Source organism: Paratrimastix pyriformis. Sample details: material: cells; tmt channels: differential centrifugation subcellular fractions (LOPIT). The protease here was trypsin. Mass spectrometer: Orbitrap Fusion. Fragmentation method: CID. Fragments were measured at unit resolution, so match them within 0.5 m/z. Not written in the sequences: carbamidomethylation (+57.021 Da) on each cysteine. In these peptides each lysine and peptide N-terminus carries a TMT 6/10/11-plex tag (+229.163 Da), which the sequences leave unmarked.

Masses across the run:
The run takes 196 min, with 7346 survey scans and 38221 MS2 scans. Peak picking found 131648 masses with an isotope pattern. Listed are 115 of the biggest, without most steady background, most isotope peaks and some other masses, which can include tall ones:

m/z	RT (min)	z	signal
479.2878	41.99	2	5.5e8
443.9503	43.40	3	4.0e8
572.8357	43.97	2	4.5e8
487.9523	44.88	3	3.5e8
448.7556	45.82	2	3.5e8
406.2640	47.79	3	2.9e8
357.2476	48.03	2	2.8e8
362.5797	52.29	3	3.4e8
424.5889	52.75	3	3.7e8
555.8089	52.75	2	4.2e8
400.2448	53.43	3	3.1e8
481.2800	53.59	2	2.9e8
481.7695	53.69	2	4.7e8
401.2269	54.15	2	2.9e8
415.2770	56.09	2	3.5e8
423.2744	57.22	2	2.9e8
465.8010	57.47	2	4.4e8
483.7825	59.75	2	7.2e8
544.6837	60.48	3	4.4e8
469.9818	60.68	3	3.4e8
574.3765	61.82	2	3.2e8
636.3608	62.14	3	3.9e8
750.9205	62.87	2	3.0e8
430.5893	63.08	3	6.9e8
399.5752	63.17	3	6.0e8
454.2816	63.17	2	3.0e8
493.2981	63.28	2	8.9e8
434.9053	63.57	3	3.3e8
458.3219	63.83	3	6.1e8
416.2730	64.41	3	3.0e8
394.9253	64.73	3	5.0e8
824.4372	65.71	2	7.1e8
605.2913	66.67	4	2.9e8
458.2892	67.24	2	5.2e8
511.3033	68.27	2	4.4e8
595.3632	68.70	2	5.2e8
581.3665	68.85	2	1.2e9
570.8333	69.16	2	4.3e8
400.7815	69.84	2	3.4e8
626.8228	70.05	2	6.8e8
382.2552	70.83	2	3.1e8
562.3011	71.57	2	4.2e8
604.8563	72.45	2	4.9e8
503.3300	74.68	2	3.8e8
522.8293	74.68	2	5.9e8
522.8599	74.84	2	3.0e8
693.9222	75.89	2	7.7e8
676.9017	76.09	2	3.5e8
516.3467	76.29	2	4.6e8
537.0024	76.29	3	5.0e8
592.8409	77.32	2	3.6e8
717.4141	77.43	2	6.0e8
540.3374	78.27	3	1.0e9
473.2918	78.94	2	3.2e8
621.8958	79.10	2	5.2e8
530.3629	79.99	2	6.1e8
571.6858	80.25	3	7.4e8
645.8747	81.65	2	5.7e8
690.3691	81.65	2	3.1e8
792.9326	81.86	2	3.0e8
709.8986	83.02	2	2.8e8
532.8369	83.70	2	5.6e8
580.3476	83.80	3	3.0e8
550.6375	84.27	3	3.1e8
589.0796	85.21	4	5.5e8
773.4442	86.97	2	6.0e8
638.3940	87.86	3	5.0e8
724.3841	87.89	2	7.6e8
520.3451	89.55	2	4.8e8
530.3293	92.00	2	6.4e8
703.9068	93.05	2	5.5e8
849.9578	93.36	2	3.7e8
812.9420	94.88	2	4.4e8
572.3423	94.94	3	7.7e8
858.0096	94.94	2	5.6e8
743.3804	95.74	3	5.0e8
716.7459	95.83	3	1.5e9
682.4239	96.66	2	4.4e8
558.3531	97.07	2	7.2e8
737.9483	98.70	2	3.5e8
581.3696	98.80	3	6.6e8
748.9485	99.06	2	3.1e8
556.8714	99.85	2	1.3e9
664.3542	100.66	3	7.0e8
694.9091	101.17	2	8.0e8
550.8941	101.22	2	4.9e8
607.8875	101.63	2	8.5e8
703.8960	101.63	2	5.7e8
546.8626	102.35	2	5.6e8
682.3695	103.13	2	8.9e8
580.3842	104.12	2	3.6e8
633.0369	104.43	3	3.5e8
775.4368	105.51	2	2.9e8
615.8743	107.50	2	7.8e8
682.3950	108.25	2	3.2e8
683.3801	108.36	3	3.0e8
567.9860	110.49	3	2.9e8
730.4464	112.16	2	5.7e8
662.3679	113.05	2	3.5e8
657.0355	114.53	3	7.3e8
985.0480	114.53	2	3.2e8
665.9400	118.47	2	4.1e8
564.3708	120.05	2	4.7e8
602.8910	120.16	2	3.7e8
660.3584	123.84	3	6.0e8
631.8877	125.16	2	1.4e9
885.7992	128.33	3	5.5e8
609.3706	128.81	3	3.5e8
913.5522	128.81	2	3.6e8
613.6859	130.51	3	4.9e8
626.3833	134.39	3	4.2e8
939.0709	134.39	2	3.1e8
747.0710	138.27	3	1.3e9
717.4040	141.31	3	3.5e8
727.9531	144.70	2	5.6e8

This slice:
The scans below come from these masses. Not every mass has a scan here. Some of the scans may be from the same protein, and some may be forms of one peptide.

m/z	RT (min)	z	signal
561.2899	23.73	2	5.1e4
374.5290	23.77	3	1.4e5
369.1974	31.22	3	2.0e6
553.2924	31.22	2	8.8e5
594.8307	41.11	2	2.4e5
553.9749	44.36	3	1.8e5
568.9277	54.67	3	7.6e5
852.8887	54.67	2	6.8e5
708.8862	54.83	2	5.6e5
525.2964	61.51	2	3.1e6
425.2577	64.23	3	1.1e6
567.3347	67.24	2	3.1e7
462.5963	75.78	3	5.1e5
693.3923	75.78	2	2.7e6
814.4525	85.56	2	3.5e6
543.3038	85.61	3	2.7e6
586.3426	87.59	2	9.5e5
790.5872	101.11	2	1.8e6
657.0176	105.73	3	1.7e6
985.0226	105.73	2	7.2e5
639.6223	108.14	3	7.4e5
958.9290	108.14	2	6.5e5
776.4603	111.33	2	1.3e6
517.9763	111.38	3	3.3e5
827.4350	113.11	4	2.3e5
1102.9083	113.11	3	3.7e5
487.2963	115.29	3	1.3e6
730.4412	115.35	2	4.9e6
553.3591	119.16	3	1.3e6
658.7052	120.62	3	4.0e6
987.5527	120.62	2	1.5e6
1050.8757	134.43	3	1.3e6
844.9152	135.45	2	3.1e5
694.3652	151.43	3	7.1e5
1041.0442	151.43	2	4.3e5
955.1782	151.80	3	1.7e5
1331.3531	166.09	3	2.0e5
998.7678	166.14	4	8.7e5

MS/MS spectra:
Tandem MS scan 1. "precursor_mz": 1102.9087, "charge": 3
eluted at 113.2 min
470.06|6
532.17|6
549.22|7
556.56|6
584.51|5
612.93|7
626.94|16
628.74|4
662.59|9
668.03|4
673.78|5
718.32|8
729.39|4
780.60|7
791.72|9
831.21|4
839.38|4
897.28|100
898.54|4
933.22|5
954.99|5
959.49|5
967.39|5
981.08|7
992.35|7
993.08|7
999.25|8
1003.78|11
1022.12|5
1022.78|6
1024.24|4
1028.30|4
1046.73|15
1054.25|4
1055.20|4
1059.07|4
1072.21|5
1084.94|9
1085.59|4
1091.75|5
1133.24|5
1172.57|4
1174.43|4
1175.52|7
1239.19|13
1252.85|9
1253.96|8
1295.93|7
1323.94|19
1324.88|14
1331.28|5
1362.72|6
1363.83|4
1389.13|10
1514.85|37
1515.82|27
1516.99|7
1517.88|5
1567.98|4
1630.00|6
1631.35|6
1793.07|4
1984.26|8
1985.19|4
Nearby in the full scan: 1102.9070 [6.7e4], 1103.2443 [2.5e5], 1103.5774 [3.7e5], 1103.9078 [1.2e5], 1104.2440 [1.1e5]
Rank 1: RVVPVTGWQAPGTVDPAMQQQLADEEVR, 0.99
From: Heat shock 70 kDa protein 14 (PAPYR_6858, A0ABQ8UEE5)
Labelled peaks: b15(2+) at 897.28, y13 at 1514.85, y13 isotope at 1515.82, b10 at 1323.94, b9(2+) at 626.94, b18(2+) at 1046.73, b10 isotope at 1324.88, b10(2+) at 662.59, b9 at 1252.85, b9 isotope at 1253.96, y6 at 718.32, b17(2+) at 981.08, b5 at 780.60, a3 at 556.56, y14 at 1630.00, b7(2+) at 470.06, y8 at 959.49, b3 at 584.51, y19(2+) at 1028.30, b15 at 1793.07

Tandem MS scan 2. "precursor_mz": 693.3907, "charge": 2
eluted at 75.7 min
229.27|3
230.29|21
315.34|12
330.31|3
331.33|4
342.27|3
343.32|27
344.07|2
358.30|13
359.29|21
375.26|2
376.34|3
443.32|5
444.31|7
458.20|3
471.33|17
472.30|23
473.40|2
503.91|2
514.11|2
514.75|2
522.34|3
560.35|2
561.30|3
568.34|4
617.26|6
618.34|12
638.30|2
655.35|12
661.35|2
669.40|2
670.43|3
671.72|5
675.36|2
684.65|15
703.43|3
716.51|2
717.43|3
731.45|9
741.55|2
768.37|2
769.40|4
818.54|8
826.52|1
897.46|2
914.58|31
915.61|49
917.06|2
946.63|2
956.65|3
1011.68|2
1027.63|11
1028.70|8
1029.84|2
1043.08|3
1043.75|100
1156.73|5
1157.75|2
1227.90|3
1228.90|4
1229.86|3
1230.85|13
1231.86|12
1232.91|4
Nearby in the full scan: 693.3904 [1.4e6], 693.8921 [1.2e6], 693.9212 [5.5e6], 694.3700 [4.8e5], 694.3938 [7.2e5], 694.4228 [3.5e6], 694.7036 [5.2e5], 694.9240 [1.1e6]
Rank 1: LPQYPQAPSR, 0.95
From: Heat shock 70 kDa protein 14 (PAPYR_6858, A0ABQ8UEE5)
Labelled peaks: y9 at 1043.75, b1 at 343.32, y3 at 359.29, precursor-18(2+) at 684.65, a1 at 315.34, y6 at 655.35, b7 at 1027.63, b4 at 731.45, y7 at 818.54, b7 isotope at 1028.70, b3 at 568.34, y9(2+) at 522.34, y3-17 at 342.27, b6 at 956.65, a4 at 703.43

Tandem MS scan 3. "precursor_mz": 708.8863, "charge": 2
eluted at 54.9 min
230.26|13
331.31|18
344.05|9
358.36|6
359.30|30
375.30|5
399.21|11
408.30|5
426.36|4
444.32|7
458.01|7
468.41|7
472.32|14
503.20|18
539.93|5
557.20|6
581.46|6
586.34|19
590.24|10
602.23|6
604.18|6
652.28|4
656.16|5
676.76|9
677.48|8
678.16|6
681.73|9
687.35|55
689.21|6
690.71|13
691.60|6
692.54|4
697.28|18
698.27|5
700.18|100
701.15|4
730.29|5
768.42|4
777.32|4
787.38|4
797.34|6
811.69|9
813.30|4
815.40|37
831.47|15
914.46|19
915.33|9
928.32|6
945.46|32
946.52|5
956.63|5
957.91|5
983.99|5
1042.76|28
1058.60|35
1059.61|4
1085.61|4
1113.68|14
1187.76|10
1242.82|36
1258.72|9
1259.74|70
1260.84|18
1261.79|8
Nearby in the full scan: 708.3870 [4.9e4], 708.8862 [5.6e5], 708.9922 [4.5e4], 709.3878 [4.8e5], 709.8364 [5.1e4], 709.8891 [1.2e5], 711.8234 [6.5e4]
Rank 1: ELNTQVQAER, 0.99
From: Uncharacterized protein (PAPYR_731, A0ABQ8UUB5)
Labelled peaks: precursor-18(2+) at 700.18, b4 at 687.35, b5 at 815.40, b9 at 1242.82, y9 at 1058.60, y8 at 945.46, b1 at 359.30, b7 at 1042.76, b6 at 914.46, b3 at 586.34, y4 at 503.20, a1 at 331.31, y7 at 831.47, b2 at 472.32, b8 at 1113.68, b6 isotope at 915.33, a2 at 444.32, y5 at 602.23, b5-18 at 797.34, y6 at 730.29, y3 at 375.30, y8 isotope at 946.52, a5 at 787.38, y9 isotope at 1059.61, y7-18 at 813.30, a8 at 1085.61

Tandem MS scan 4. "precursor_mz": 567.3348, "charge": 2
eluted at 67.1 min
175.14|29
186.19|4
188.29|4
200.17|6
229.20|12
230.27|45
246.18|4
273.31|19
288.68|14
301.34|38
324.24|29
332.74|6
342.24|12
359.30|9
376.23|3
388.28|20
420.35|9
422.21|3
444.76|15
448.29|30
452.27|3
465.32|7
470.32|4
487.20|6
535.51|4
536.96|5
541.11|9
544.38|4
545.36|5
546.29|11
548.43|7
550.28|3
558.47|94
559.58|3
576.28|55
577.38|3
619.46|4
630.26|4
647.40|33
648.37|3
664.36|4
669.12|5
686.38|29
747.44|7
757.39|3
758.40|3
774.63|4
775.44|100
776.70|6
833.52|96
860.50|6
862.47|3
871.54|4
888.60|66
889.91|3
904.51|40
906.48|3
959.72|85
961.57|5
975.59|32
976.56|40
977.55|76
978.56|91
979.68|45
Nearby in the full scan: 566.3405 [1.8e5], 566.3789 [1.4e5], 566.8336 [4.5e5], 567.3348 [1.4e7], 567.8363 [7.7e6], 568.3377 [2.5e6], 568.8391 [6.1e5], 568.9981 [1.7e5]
Rank 1: AFQAQLAR, 0.99
From: Glycine--tRNA ligase 1 (PAPYR_6672, A0ABQ8UJW9)
Labelled peaks: b5 at 775.44, y7 at 833.52, b7 at 959.72, b6 at 888.60, b3 at 576.28, b1 at 301.34, b4 at 647.40, b2 at 448.29, y6 at 686.38, y1 at 175.14, a1 at 273.31, y2-17 at 229.20, y3-17 at 342.24, a2 at 420.35, y3 at 359.30, a5 at 747.44, a3 at 548.43, a6 at 860.50, b6-17 at 871.54, y2 at 246.18, y4-17 at 470.32, b4 isotope at 648.37, b3 isotope at 577.38, b5-18 at 757.39

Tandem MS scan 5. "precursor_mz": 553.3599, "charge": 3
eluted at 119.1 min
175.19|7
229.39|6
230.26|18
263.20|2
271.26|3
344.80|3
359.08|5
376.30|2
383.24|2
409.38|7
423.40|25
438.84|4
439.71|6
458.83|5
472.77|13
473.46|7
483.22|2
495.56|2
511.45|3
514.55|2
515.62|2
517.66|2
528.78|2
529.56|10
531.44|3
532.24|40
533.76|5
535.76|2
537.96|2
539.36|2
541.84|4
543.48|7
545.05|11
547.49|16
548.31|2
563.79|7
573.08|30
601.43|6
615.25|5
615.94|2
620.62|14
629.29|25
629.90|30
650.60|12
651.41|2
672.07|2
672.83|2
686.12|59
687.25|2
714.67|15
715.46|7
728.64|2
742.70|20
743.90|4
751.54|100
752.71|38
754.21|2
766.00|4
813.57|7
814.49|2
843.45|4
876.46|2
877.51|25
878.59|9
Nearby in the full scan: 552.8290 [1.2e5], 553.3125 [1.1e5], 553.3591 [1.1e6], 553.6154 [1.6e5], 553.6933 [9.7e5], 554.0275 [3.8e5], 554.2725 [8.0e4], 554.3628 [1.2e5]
Rank 1: EKEVLSLLLR, 0.99
From: Tetratricopeptide repeat domain 4 (PAPYR_5568, A0ABQ8UM97)
Labelled peaks: b8(2+) at 686.12, b6(2+) at 573.08, b3(2+) at 423.40, b7(2+) at 629.29, b9(2+) at 742.70, precursor-18(3+) at 547.49, y6 at 714.67, b7-18(2+) at 620.62, b4(2+) at 472.77, y9(2+) at 650.60, b5(2+) at 529.56, y7 at 813.57, y1 at 175.19, y5 at 601.43, y2-17 at 271.26, y4 at 514.55, y7 isotope at 814.49

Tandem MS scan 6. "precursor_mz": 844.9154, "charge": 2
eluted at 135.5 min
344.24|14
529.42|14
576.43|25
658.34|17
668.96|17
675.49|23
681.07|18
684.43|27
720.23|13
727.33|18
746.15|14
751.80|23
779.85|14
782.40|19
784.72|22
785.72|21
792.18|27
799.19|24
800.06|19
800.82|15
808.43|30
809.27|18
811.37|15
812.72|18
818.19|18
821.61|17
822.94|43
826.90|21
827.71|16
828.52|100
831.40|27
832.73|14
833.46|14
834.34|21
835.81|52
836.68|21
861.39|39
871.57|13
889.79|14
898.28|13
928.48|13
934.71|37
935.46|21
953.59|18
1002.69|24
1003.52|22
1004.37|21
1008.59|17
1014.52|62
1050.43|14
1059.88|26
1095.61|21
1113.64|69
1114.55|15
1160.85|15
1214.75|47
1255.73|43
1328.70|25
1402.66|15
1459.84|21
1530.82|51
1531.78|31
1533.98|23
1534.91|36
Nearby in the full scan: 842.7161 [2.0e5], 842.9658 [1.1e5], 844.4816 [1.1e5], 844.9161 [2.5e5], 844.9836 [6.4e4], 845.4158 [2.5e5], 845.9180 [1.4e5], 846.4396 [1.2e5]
Rank 1: GFCSFWVTNWR, 0.99
From: Multi Antimicrobial Extrusion (PAPYR_1668, A0ABQ8US49)
Labelled peaks: b5 at 828.52, b7 at 1113.64, b6 at 1014.52, precursor-18(2+) at 835.81, b8 at 1214.75, y9 at 1255.73, y6 at 861.39, b9 at 1328.70, y4 or b3-18 at 576.43, y5 at 675.49, y8 at 1095.61, y7 at 1008.59, y10 at 1402.66, b7 isotope at 1114.55

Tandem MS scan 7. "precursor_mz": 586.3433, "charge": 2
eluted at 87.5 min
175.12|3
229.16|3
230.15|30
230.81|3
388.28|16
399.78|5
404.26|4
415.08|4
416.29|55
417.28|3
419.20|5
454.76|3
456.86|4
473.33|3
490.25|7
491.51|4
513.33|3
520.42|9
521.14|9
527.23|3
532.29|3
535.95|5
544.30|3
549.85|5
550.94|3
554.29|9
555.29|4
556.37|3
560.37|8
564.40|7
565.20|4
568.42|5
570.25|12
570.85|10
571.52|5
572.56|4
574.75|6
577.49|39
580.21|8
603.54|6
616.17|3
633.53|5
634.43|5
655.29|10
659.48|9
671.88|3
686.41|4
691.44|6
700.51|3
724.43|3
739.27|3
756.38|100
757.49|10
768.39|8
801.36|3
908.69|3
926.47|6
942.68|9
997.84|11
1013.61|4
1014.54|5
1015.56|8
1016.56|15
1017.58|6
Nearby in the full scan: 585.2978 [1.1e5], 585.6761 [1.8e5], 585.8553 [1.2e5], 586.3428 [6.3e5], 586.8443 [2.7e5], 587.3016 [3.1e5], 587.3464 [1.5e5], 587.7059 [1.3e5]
Rank 1: WPAAISAAR, 0.70 / something else, 0.30
From: ORC1/DEAH AAA+ ATPase domain-containing protein (PAPYR_6595, A0ABQ8UJA0), if the peptide is right
Labelled peaks: y8 at 756.38, b1 at 416.29, precursor-18(2+) at 577.49, a1 at 388.28, y6-18 at 570.25, b4 at 655.29, y8 isotope at 757.49, y7 at 659.48, b5 at 768.39, b7 at 926.47, y4 at 404.26, y1 at 175.12, b1 isotope at 417.28, y2-17 at 229.16, b2 at 513.33

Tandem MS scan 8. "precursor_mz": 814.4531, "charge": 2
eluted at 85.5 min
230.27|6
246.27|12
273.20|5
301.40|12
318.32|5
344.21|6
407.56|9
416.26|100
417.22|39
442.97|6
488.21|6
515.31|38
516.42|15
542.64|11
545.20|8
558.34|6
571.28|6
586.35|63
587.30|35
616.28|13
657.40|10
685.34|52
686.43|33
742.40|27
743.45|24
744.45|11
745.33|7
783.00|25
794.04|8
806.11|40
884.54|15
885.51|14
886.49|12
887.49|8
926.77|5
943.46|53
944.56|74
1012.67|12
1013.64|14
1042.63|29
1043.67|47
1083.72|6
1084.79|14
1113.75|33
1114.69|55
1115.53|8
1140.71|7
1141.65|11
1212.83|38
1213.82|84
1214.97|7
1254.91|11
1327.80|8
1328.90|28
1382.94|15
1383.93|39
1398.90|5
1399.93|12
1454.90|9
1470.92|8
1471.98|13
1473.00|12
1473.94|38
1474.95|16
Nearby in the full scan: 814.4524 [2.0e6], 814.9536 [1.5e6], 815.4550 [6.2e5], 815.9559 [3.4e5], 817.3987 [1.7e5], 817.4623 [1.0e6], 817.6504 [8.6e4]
Rank 1: ADVAVGAAQAGIEAR, 0.99
From: Heat shock 70 kDa protein 14 (PAPYR_6858, A0ABQ8UEE5)
Labelled peaks: b2 at 416.26, b4 at 586.35, y10 at 943.46, b5 at 685.34, b2 isotope at 417.22, y13 at 1212.83, b3 at 515.31, y12 at 1113.75, y11 at 1042.63, b6 at 742.40, b8 at 884.54, b13 at 1382.94, b3 isotope at 516.42, y6 at 616.28, b1 at 301.40, b9 at 1012.67, y2 at 246.27, a5 at 657.40, y14 at 1327.80, y5 at 545.20, b11 at 1140.71, b10 at 1083.72, a4 at 558.34, y4 at 488.21, a1 at 273.20

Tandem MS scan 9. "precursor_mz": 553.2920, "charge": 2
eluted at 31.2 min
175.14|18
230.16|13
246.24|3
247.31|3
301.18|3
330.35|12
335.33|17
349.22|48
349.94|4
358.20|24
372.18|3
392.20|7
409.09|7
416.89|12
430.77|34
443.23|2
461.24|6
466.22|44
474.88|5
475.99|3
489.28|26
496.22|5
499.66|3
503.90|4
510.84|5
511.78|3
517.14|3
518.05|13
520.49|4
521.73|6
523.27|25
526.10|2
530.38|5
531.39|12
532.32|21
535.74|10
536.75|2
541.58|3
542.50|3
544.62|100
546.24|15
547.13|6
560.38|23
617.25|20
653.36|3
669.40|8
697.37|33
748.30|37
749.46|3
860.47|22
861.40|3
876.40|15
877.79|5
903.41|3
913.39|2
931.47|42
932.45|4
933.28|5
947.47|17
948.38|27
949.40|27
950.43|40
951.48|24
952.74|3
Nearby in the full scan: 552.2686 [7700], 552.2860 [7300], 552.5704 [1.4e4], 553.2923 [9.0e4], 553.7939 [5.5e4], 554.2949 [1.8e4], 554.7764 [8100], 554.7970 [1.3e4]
Rank 1: QMAHYAR, 0.99
From: Glycine--tRNA ligase 1 (PAPYR_6672, A0ABQ8UJW9)
Labelled peaks: precursor-18(2+) at 544.62, b4(2+) at 349.22, b6(2+) at 466.22, b6 at 931.47, y6 at 748.30, b5(2+) at 430.77, b4 at 697.37, b2 at 489.28, b1 at 358.20, b3 at 560.38, b5 at 860.47, a3 at 532.32, y5 at 617.25, y1 at 175.14, y4 at 546.24, a1 at 330.35, a4 at 669.40, y3 at 409.09, y3-17 at 392.20, y4 isotope at 547.13, a2 at 461.24, b6 isotope at 932.45, b5 isotope at 861.40, y2 at 246.24, y6 isotope at 749.46, b6-18 at 913.39

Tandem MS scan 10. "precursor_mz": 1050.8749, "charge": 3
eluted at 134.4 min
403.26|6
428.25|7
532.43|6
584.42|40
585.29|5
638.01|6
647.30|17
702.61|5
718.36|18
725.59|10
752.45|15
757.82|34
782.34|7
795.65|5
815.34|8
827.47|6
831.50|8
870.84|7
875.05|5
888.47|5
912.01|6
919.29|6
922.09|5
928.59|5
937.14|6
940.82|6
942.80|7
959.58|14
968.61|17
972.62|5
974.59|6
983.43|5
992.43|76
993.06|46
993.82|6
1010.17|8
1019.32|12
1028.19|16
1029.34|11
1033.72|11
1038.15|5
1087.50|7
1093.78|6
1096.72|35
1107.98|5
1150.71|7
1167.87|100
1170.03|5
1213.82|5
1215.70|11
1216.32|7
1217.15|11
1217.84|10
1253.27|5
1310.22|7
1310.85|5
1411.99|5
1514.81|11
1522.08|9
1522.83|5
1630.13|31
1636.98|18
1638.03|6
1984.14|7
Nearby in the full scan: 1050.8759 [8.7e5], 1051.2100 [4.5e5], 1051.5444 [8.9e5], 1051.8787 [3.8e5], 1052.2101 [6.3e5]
Compared with scan 1, the neutral mass is about 156.10 Da lighter. Shared peaks include that scan's y6, y8, y13 and y19(2+). Moved by the same mass, divided by the ion's charge: that scan's b3 to 428.25 (b2 here), b10 to 1167.87 (b9 here), b10(2+) to 584.42 (b9(2+) here), b15 to 1636.98 (b14 here).
Rank 1: VVPVTGWQAPGTVDPAMQQQLADEEVR, 0.99
From: Heat shock 70 kDa protein 14 (PAPYR_6858, A0ABQ8UEE5)
Labelled peaks: b9 at 1167.87, y18(2+) at 992.43, b9(2+) at 584.42, b8 or b19(2+) at 1096.72, y13(2+) at 757.82, b14 at 1636.98, y6 at 718.36, b7 or b17(2+) at 968.61, y5 at 647.30, y19(2+) at 1028.19, b13-18(2+) at 752.45, y8 at 959.58, y19-18(2+) at 1019.32, b21(2+) at 1217.15, y10 at 1215.70, y13 at 1514.81, b5 at 725.59, b13 at 1522.08, y7 at 831.50, y14(2+) at 815.34, b2 at 428.25, b23(2+) at 1310.22, b9-17 at 1150.71, y18 at 1984.14, y4 at 532.43, b14 isotope at 1638.03, y3 at 403.26, y22(2+) at 1213.82, y26(2+) at 1411.99

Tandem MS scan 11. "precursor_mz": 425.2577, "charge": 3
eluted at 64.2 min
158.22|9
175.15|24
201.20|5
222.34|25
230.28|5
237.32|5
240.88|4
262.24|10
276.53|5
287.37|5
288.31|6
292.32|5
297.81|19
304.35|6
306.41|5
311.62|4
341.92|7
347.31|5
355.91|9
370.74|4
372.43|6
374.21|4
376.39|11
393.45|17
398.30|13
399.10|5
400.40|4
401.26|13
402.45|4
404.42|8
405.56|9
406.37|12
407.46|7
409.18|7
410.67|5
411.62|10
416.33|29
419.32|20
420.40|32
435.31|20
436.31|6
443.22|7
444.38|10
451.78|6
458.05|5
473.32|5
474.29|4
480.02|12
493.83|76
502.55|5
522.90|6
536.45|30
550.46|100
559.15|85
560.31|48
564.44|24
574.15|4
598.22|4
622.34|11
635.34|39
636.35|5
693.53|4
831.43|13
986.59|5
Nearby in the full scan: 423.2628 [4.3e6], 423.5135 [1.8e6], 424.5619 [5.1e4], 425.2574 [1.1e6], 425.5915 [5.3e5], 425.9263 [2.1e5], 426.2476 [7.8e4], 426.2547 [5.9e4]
Rank 1: GRPVAEFLR, 0.99
From: ORC1/DEAH AAA+ ATPase domain-containing protein (PAPYR_6595, A0ABQ8UJA0)
Labelled peaks: b8(2+) at 550.46, b7(2+) at 493.83, y5 at 635.34, b6(2+) at 420.40, y7(2+) at 416.33, b2(2+) at 222.34, y1 at 175.15, y4 at 564.44, precursor-18(3+) at 419.32, y3 at 435.31, y7 at 831.43, y1-17 at 158.22, b5(2+) at 355.91, b2 at 443.22, y2 at 288.31, y3 isotope at 436.31, b7 at 986.59, y5 isotope at 636.35, b1 at 287.37

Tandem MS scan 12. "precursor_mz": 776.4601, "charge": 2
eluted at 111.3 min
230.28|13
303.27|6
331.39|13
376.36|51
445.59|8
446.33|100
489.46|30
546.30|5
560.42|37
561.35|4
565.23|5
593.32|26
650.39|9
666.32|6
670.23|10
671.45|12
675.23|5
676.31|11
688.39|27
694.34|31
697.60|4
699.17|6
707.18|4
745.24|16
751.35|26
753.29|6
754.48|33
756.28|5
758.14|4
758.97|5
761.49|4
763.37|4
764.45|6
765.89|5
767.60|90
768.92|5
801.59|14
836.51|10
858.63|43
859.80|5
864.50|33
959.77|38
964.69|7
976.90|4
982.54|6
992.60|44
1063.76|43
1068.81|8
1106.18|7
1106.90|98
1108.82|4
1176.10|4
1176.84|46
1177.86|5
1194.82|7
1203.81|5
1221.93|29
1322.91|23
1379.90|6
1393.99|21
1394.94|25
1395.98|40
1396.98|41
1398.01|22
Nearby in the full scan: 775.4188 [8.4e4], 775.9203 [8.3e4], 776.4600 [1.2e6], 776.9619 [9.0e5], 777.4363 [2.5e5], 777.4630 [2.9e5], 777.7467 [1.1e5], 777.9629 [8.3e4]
Rank 1: TDFTGLQALK, 0.99
From: Tetratricopeptide repeat domain 4 (PAPYR_5568, A0ABQ8UM97)
Labelled peaks: b2 at 446.33, y8 at 1106.90, precursor-18(2+) at 767.60, y1 at 376.36, b9 at 1176.84, b7 at 992.60, b8 at 1063.76, y6 at 858.63, y7 at 959.77, y3 at 560.42, b6 at 864.50, b4 at 694.34, y2 at 489.46, y9 at 1221.93, y4 at 688.39, b3 at 593.32, b5 at 751.35, y5 at 801.59, b1 at 331.39, y4-17 at 671.45, b4-18 at 676.31, a6 at 836.51, a7 at 964.69, a1 at 303.27, a4 at 666.32, y6 isotope at 859.80, a3 at 565.23, b9 isotope at 1177.86, y9-18 at 1203.81, y3 isotope at 561.35

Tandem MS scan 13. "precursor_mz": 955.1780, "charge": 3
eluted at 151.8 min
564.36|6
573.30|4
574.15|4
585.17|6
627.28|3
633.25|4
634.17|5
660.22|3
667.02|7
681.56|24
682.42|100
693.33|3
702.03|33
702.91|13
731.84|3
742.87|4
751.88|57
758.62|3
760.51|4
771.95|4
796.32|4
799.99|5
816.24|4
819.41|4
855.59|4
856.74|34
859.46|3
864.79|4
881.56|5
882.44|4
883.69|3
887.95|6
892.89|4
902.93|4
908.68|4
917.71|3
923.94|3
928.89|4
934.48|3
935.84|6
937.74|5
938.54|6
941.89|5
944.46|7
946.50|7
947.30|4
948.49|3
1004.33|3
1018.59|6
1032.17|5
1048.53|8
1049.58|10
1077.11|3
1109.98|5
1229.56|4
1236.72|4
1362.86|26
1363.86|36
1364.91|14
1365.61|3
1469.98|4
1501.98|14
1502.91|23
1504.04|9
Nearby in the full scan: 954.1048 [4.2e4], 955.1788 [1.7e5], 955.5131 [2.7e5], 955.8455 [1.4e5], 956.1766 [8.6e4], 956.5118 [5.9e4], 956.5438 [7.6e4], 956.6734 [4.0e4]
Rank 1: TWTSIETPWAVPPPPGVASSVELGR, 0.90
From: Uncharacterized protein (PAPYR_731, A0ABQ8UUB5)
Labelled peaks: b11(2+) at 751.88, b10(2+) at 702.03, y14 at 1362.86, b11 at 1501.98, b7 at 1048.53, y18(2+) at 908.68, y9 at 917.71

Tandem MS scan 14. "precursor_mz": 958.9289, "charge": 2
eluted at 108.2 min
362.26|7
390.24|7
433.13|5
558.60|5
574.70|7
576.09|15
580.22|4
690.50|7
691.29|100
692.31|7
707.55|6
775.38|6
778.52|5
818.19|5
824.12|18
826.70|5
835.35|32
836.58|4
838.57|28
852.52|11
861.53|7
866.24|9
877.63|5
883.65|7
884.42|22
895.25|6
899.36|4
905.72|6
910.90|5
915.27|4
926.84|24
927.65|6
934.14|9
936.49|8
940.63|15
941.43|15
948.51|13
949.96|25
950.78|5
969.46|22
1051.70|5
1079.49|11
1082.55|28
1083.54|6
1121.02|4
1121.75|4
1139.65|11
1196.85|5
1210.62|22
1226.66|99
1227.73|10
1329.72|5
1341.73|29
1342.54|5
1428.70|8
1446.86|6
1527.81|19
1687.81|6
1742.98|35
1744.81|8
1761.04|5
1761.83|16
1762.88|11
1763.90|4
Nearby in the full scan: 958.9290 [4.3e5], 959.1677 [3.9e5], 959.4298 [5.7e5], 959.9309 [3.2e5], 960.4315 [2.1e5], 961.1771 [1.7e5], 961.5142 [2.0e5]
Rank 1: CGEDFMLGAMSAQDR, 0.99
From: Heat shock 70 kDa protein 14 (PAPYR_6858, A0ABQ8UEE5)
Labelled peaks: b4 at 691.29, y11 at 1226.66, b14 at 1742.98, y8 at 835.35, y12 or b10 at 1341.73, b7 at 1082.55, b5 at 838.57, precursor-18(2+) at 949.96, b6 at 969.46, b9 at 1210.62, y14 at 1527.81, b3 or y5 at 576.09, a6 at 941.43, y9 at 948.51, y10 at 1079.49, b8 at 1139.65, y11 isotope at 1227.73, b11 at 1428.70, a1 at 362.26, y6-17 at 690.50, b1 at 390.24, b4 isotope at 692.31, b7 isotope at 1083.54, y6 at 707.55, y7 at 778.52, b8-18 at 1121.75

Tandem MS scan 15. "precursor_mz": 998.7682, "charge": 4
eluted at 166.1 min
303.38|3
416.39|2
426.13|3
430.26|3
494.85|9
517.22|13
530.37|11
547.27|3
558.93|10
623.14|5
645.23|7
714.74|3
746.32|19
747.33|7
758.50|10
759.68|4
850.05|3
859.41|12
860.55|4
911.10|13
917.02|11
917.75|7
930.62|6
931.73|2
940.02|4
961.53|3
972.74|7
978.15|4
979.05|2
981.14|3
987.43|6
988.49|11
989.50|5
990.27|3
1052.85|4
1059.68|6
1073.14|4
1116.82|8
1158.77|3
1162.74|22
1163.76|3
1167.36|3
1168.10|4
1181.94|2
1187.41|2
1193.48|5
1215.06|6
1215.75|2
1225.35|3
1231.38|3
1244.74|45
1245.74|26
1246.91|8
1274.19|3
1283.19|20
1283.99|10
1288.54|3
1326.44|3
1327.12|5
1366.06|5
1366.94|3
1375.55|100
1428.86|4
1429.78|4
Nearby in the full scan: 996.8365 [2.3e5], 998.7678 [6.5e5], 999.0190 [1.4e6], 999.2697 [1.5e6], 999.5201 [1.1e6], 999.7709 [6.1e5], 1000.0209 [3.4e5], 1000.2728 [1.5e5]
Rank 1: SDDAQIEAGQPSPGSPALGGPASATTADLQTILQTLQR, 0.90
From: Heat shock 70 kDa protein 14 (PAPYR_6858, A0ABQ8UEE5)
Labelled peaks: b10 at 1244.74, b10 isotope at 1245.74, y26(2+) at 1283.19, b5 at 746.32, y4 at 517.22, b6 at 859.41, b7 at 988.49, b9(2+) at 558.93, y6 at 758.50, b7(2+) at 494.85, b5 isotope at 747.33, y8 at 972.74, b8 at 1059.68, b7 isotope at 989.50, b12 at 1428.86, y6 isotope at 759.68, b12 isotope at 1429.78, b6 isotope at 860.55, y2 at 303.38, b3 at 547.27, y27(2+) at 1326.44, y3 at 416.39

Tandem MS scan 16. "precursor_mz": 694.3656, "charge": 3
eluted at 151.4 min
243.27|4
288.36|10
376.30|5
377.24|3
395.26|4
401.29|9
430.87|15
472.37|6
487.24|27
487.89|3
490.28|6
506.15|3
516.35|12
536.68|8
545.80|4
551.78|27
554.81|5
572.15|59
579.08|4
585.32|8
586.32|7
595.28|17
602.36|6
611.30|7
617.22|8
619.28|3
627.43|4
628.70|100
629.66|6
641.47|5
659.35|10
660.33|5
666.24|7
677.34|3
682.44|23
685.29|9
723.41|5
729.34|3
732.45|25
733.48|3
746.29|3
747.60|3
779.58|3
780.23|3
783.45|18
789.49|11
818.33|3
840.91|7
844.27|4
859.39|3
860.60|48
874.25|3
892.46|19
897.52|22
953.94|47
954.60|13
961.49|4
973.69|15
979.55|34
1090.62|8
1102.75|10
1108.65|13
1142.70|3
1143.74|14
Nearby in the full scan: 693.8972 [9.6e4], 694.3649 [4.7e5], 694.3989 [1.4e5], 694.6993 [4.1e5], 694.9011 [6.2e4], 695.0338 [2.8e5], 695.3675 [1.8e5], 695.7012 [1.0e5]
Rank 1: ELLFGALESCDTDLLR, 0.99
From: ORC1/DEAH AAA+ ATPase domain-containing protein (PAPYR_6595, A0ABQ8UJA0)
Labelled peaks: b6 at 860.60, b15(2+) at 953.94, y8 at 979.55, b8(2+) at 551.78, y6 at 732.45, b14(2+) at 897.52, y7 at 892.46, b12(2+) at 783.45, b9(2+) at 595.28, b6(2+) at 430.87, b7 at 973.69, y9 at 1108.65, y4 at 516.35, b5 at 789.49, y2 at 288.36, b8 at 1102.75, y3 at 401.29, b3 at 585.32, y10(2+) at 611.30, y10-18(2+) at 602.36, b2 at 472.37, y8(2+) at 490.28, y9(2+) at 554.81, y8-18 at 961.49, y6 isotope at 733.48

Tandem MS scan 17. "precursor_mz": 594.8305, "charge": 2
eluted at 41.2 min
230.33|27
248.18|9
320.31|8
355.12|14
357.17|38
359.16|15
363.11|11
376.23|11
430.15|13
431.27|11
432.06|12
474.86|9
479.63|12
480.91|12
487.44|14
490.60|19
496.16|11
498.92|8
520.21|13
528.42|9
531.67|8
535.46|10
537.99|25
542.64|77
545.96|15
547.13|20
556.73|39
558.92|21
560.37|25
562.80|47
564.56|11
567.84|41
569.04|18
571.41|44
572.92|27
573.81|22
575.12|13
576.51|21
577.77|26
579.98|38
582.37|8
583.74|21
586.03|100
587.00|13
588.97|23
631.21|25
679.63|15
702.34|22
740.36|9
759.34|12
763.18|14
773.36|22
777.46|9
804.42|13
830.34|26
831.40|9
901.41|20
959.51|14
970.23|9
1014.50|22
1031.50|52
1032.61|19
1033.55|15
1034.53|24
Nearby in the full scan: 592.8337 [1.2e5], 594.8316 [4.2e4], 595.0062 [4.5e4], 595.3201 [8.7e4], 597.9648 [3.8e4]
Rank 1: DSQAAQALR, 0.80 / something else, 0.20
From: Uncharacterized protein (PAPYR_731, A0ABQ8UUB5), if the peptide is right
Labelled peaks: precursor-18(2+) at 586.03, b6 at 830.34, b4 at 631.21, b3 at 560.37, b8 at 1014.50, b5 at 702.34, b7 at 901.41, y3 at 359.16, b2 at 432.06, y7-17 at 740.36, b6 isotope at 831.40

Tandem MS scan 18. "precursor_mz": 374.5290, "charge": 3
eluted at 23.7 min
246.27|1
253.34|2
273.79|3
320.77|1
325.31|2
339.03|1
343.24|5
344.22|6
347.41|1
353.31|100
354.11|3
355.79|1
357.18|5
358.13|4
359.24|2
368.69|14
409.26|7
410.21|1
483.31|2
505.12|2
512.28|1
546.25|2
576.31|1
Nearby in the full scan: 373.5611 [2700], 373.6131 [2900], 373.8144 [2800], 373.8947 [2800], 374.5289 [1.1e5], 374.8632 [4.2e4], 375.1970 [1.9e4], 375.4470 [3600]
Compared with scan 9, the neutral mass is about 16.00 Da heavier. The peaks in common include scan 9's y3 and y4. Moved by the same mass, divided by the ion's charge: that scan's b4(2+) to 357.18.
Rank 1: QM[Oxidation]AHYAR, 0.99
From: Glycine--tRNA ligase 1 (PAPYR_6672, A0ABQ8UJW9)
Labelled peaks: precursor-18(3+) at 368.69, y3 at 409.26, b4(2+) at 357.18, y4(2+) at 273.79, y4 at 546.25, y3 isotope at 410.21

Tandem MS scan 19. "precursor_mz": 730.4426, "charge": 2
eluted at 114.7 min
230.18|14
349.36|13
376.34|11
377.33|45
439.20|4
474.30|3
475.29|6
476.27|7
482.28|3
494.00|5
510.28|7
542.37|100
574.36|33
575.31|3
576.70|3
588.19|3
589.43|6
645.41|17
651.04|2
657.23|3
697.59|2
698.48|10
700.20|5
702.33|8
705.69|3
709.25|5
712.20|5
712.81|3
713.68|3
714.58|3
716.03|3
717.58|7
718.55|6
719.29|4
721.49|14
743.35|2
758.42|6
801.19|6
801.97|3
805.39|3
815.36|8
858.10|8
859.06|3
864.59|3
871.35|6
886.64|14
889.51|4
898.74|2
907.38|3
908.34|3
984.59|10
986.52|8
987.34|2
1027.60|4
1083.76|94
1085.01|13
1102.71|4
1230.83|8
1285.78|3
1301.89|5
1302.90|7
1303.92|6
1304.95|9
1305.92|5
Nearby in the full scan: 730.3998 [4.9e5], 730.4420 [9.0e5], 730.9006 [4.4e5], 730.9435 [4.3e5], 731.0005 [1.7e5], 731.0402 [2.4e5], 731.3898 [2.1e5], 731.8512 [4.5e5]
Rank 1: FPPMLAPTK, 0.99
From: Glycine--tRNA ligase 1 (PAPYR_6672, A0ABQ8UJW9)
Labelled peaks: y8(2+) at 542.37, y8 at 1083.76, b1 at 377.33, y3 at 574.36, y4 at 645.41, precursor-18(2+) at 721.49, b6 at 886.64, a1 at 349.36, y1 at 376.34, y7 at 986.52, b5 at 815.36, b4 at 702.33, y5 at 758.42, y6 at 889.51, y3 isotope at 575.31, b2 at 474.30, y7 isotope at 987.34

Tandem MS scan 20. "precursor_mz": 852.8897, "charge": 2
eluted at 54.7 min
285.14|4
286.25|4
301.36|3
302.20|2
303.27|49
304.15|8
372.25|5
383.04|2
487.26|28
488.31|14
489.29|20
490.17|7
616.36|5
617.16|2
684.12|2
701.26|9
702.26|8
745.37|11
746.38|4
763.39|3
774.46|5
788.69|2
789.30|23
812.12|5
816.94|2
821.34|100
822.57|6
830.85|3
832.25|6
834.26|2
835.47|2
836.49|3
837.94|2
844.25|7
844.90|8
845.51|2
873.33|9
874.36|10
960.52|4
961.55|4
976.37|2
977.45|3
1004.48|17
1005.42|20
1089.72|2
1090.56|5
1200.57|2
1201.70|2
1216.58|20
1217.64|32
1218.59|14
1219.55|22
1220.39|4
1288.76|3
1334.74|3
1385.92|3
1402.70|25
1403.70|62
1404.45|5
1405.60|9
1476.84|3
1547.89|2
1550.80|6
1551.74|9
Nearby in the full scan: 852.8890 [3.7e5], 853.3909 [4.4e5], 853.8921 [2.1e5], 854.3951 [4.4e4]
Rank 1: AADEEQMPDADQR, 0.99
From: Small-subunit processome (PAPYR_8964, A0ABQ8UCZ9)
Labelled peaks: y2 at 303.27, b3 at 487.26, b11 at 1402.70, y4 at 489.29, b9 at 1216.58, b7 at 1004.48, y10 at 1218.59, b5 at 745.37, y6 at 701.26, b6 at 873.33, y4 isotope at 490.17, y7 at 832.25, b2 at 372.25, b4 at 616.36, y2-17 at 286.25, b5 isotope at 746.38, y2-18 at 285.14, y8 at 960.52, b1 at 301.36, y10-18 at 1200.57, a6 at 845.51

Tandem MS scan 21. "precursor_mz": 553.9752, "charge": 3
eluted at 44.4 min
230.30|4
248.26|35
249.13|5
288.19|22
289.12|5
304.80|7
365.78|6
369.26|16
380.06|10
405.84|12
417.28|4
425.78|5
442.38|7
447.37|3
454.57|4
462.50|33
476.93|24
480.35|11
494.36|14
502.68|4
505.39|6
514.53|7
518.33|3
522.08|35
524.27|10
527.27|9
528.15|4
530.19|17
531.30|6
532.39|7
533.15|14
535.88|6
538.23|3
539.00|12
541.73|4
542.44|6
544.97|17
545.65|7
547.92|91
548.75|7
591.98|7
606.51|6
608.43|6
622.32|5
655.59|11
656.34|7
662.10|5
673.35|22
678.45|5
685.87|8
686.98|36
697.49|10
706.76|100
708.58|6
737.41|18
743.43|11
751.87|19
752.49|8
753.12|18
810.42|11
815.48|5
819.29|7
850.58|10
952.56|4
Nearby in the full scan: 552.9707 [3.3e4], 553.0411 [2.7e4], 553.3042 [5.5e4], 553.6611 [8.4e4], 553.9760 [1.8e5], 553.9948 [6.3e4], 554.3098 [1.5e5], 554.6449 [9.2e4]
Rank 1: HLQELHQQELR, 0.99
From: Uncharacterized protein (PAPYR_731, A0ABQ8UUB5)
Labelled peaks: precursor-18(3+) at 547.92, b9(2+) at 686.98, y7(2+) at 462.50, y5 at 673.35, y2 at 288.19, b4 at 737.41, b4(2+) at 369.26, b6(2+) at 494.36, y6(2+) at 405.84, y6 at 810.42, b10(2+) at 743.43, b2 at 480.35, b5 at 850.58, y4-18 or y8(2+) at 527.27, y5-17 at 656.34, b3 at 608.43, b8(2+) at 622.32, b5(2+) at 425.78, y3 at 417.28

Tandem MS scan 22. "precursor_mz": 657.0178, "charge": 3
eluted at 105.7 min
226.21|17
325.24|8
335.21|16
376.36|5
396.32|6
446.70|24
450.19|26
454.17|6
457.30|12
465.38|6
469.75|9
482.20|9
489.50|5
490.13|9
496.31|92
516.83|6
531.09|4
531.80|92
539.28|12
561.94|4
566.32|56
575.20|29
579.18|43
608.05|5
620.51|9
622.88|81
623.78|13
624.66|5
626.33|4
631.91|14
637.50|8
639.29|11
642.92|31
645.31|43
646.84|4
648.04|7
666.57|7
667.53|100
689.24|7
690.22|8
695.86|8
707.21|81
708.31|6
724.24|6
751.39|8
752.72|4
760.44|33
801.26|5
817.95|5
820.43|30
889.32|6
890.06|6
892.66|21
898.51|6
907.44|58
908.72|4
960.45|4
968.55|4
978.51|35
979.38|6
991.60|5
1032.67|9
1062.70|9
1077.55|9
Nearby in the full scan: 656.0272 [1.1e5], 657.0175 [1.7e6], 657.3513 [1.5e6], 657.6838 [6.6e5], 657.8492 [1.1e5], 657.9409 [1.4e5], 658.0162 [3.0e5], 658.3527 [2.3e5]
Rank 1: VGAPLPQVASLQEDCR, 0.99
From: Tetratricopeptide repeat domain 4 (PAPYR_5568, A0ABQ8UM97)
Labelled peaks: b5 at 667.53, b9(2+) at 531.80, b8(2+) at 496.31, b11-18(2+) at 622.88, y5 at 707.21, y7 at 907.44, b10-18(2+) at 566.32, y4 at 579.18, y8 at 978.51, b13(2+) at 760.44, y6 at 820.43, b10(2+) at 575.20, y3 at 450.19, b7 at 892.66, y2 at 335.21, b11(2+) at 631.91, y9(2+) at 539.28, b3 at 457.30, y8(2+) at 490.13, b9 at 1062.70, y9 at 1077.55, b12(2+) at 695.86, y5-18 at 689.24, y8 isotope at 979.38, b14(2+) at 817.95, b8 at 991.60, y8-18 at 960.45

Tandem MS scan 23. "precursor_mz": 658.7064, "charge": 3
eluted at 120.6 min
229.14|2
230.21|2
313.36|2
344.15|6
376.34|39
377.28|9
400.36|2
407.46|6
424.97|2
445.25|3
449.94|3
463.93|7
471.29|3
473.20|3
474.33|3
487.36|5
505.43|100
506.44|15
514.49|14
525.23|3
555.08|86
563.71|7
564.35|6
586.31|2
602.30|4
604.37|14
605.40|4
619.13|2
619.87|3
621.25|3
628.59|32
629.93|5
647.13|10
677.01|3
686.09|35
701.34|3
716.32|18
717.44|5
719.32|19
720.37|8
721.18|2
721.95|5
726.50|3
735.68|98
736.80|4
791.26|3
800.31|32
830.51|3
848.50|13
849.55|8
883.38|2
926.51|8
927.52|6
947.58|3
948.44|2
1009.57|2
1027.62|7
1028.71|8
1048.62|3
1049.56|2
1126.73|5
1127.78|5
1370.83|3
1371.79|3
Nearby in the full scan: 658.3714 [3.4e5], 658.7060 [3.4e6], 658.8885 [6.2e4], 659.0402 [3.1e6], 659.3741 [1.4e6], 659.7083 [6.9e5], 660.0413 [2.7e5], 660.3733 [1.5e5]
Rank 1: GLAMNPLTVEDVEK, 0.99
From: Small-subunit processome (PAPYR_8964, A0ABQ8UCZ9)
Labelled peaks: y2 or b8-18(2+) at 505.43, b12(2+) at 735.68, b9-18(2+) at 555.08, y1 at 376.34, b11(2+) at 686.09, b13(2+) at 800.31, b10(2+) at 628.59, y4 at 719.32, b5 at 716.32, b8(2+) at 514.49, y3 at 604.37, y5 at 848.50, y1 isotope at 377.28, b7 at 926.51, y5 isotope at 849.55, y4 isotope at 720.37, b7(2+) at 463.93, b8 at 1027.62, b7 isotope at 927.52, b5 isotope at 717.44, b9 at 1126.73, y9(2+) at 629.93, y2-18 at 487.36, b4 at 602.30, y3 isotope at 605.40, y6(2+) at 474.33, y5-18 at 830.51, y6 at 947.58, b11-18(2+) at 677.01, y4-18 at 701.34, b12-18(2+) at 726.50, y7 at 1048.62, b3 at 471.29, b11 isotope at 1371.79, b11 at 1370.83, b2 at 400.36, y6 isotope at 948.44, b8-18 at 1009.57, y7 isotope at 1049.56

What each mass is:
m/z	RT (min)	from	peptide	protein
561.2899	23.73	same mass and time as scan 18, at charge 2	QM[Oxidation]AHYAR	Glycine--tRNA ligase 1 (A0ABQ8UJW9)
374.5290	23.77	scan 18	QM[Oxidation]AHYAR	Glycine--tRNA ligase 1 (A0ABQ8UJW9)
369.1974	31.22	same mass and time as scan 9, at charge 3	QMAHYAR	Glycine--tRNA ligase 1 (A0ABQ8UJW9)
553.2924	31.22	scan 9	QMAHYAR	Glycine--tRNA ligase 1 (A0ABQ8UJW9)
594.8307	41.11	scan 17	DSQAAQALR (uncertain)	Uncharacterized protein (A0ABQ8UUB5), if the peptide is right
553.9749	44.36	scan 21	HLQELHQQELR	Uncharacterized protein (A0ABQ8UUB5)
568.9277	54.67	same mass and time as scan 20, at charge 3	AADEEQMPDADQR	Small-subunit processome (A0ABQ8UCZ9)
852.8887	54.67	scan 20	AADEEQMPDADQR	Small-subunit processome (A0ABQ8UCZ9)
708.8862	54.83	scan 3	ELNTQVQAER	Uncharacterized protein (A0ABQ8UUB5)
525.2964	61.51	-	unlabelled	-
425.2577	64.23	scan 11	GRPVAEFLR	ORC1/DEAH AAA+ ATPase domain-containing protein (A0ABQ8UJA0)
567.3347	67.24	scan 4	AFQAQLAR	Glycine--tRNA ligase 1 (A0ABQ8UJW9)
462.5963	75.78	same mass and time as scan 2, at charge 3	LPQYPQAPSR	Heat shock 70 kDa protein 14 (A0ABQ8UEE5)
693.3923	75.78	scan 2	LPQYPQAPSR	Heat shock 70 kDa protein 14 (A0ABQ8UEE5)
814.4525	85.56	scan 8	ADVAVGAAQAGIEAR	Heat shock 70 kDa protein 14 (A0ABQ8UEE5)
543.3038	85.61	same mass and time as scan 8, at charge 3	ADVAVGAAQAGIEAR	Heat shock 70 kDa protein 14 (A0ABQ8UEE5)
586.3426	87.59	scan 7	WPAAISAAR (uncertain)	ORC1/DEAH AAA+ ATPase domain-containing protein (A0ABQ8UJA0), if the peptide is right
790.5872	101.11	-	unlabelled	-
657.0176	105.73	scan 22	VGAPLPQVASLQEDCR	Tetratricopeptide repeat domain 4 (A0ABQ8UM97)
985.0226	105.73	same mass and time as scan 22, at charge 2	VGAPLPQVASLQEDCR	Tetratricopeptide repeat domain 4 (A0ABQ8UM97)
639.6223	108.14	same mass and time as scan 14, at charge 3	CGEDFMLGAMSAQDR	Heat shock 70 kDa protein 14 (A0ABQ8UEE5)
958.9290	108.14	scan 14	CGEDFMLGAMSAQDR	Heat shock 70 kDa protein 14 (A0ABQ8UEE5)
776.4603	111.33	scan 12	TDFTGLQALK	Tetratricopeptide repeat domain 4 (A0ABQ8UM97)
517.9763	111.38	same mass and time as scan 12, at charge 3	TDFTGLQALK	Tetratricopeptide repeat domain 4 (A0ABQ8UM97)
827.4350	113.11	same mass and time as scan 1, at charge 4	RVVPVTGWQAPGTVDPAMQQQLADEEVR	Heat shock 70 kDa protein 14 (A0ABQ8UEE5)
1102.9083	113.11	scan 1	RVVPVTGWQAPGTVDPAMQQQLADEEVR	Heat shock 70 kDa protein 14 (A0ABQ8UEE5)
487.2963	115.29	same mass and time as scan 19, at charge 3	FPPMLAPTK	Glycine--tRNA ligase 1 (A0ABQ8UJW9)
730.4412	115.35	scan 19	FPPMLAPTK	Glycine--tRNA ligase 1 (A0ABQ8UJW9)
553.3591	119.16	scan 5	EKEVLSLLLR	Tetratricopeptide repeat domain 4 (A0ABQ8UM97)
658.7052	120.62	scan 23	GLAMNPLTVEDVEK	Small-subunit processome (A0ABQ8UCZ9)
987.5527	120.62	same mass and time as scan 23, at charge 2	GLAMNPLTVEDVEK	Small-subunit processome (A0ABQ8UCZ9)
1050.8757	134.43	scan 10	VVPVTGWQAPGTVDPAMQQQLADEEVR	Heat shock 70 kDa protein 14 (A0ABQ8UEE5)
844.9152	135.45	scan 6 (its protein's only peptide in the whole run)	GFCSFWVTNWR	Multi Antimicrobial Extrusion (A0ABQ8US49) (rests on one peptide)
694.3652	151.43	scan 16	ELLFGALESCDTDLLR	ORC1/DEAH AAA+ ATPase domain-containing protein (A0ABQ8UJA0)
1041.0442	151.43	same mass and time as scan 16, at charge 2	ELLFGALESCDTDLLR	ORC1/DEAH AAA+ ATPase domain-containing protein (A0ABQ8UJA0)
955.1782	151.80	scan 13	TWTSIETPWAVPPPPGVASSVELGR	Uncharacterized protein (A0ABQ8UUB5)
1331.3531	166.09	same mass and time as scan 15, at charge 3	SDDAQIEAGQPSPGSPALGGPASATTADLQTILQTLQR	Heat shock 70 kDa protein 14 (A0ABQ8UEE5)
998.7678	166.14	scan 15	SDDAQIEAGQPSPGSPALGGPASATTADLQTILQTLQR	Heat shock 70 kDa protein 14 (A0ABQ8UEE5)

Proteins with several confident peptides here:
- Scans 1, 2, 8, 10, 14 and 15: 6 peptides of Heat shock 70 kDa protein 14 (PAPYR_6858, A0ABQ8UEE5). These scans cover residues 750-777, 806-820, 918-932, 938-975 and 1219-1228 of its 1232 residues.
- Scans 3, 13 and 21: 3 peptides of Uncharacterized protein (PAPYR_731, A0ABQ8UUB5). These scans cover residues 195-204, 786-796 and 2208-2232 of its 2420 residues. Scan 17 may belong here too.
- Scans 4, 9, 18 and 19: 3 peptides of Glycine--tRNA ligase 1 (PAPYR_6672, A0ABQ8UJW9). These scans cover residues 138-144, 244-251 and 344-352 of its 473 residues.
- Scans 5, 12 and 22: 3 peptides of Tetratricopeptide repeat domain 4 (PAPYR_5568, A0ABQ8UM97). These scans cover residues 44-53, 276-285 and 291-306 of its 470 residues.
- Scans 11 and 16: 2 peptides of ORC1/DEAH AAA+ ATPase domain-containing protein (PAPYR_6595, A0ABQ8UJA0). These scans cover residues 232-240 and 367-382 of its 665 residues. Scan 7 may belong here too.
- Scans 20 and 23: 2 peptides of Small-subunit processome (PAPYR_8964, A0ABQ8UCZ9). These scans cover residues 131-144 and 607-619 of its 742 residues.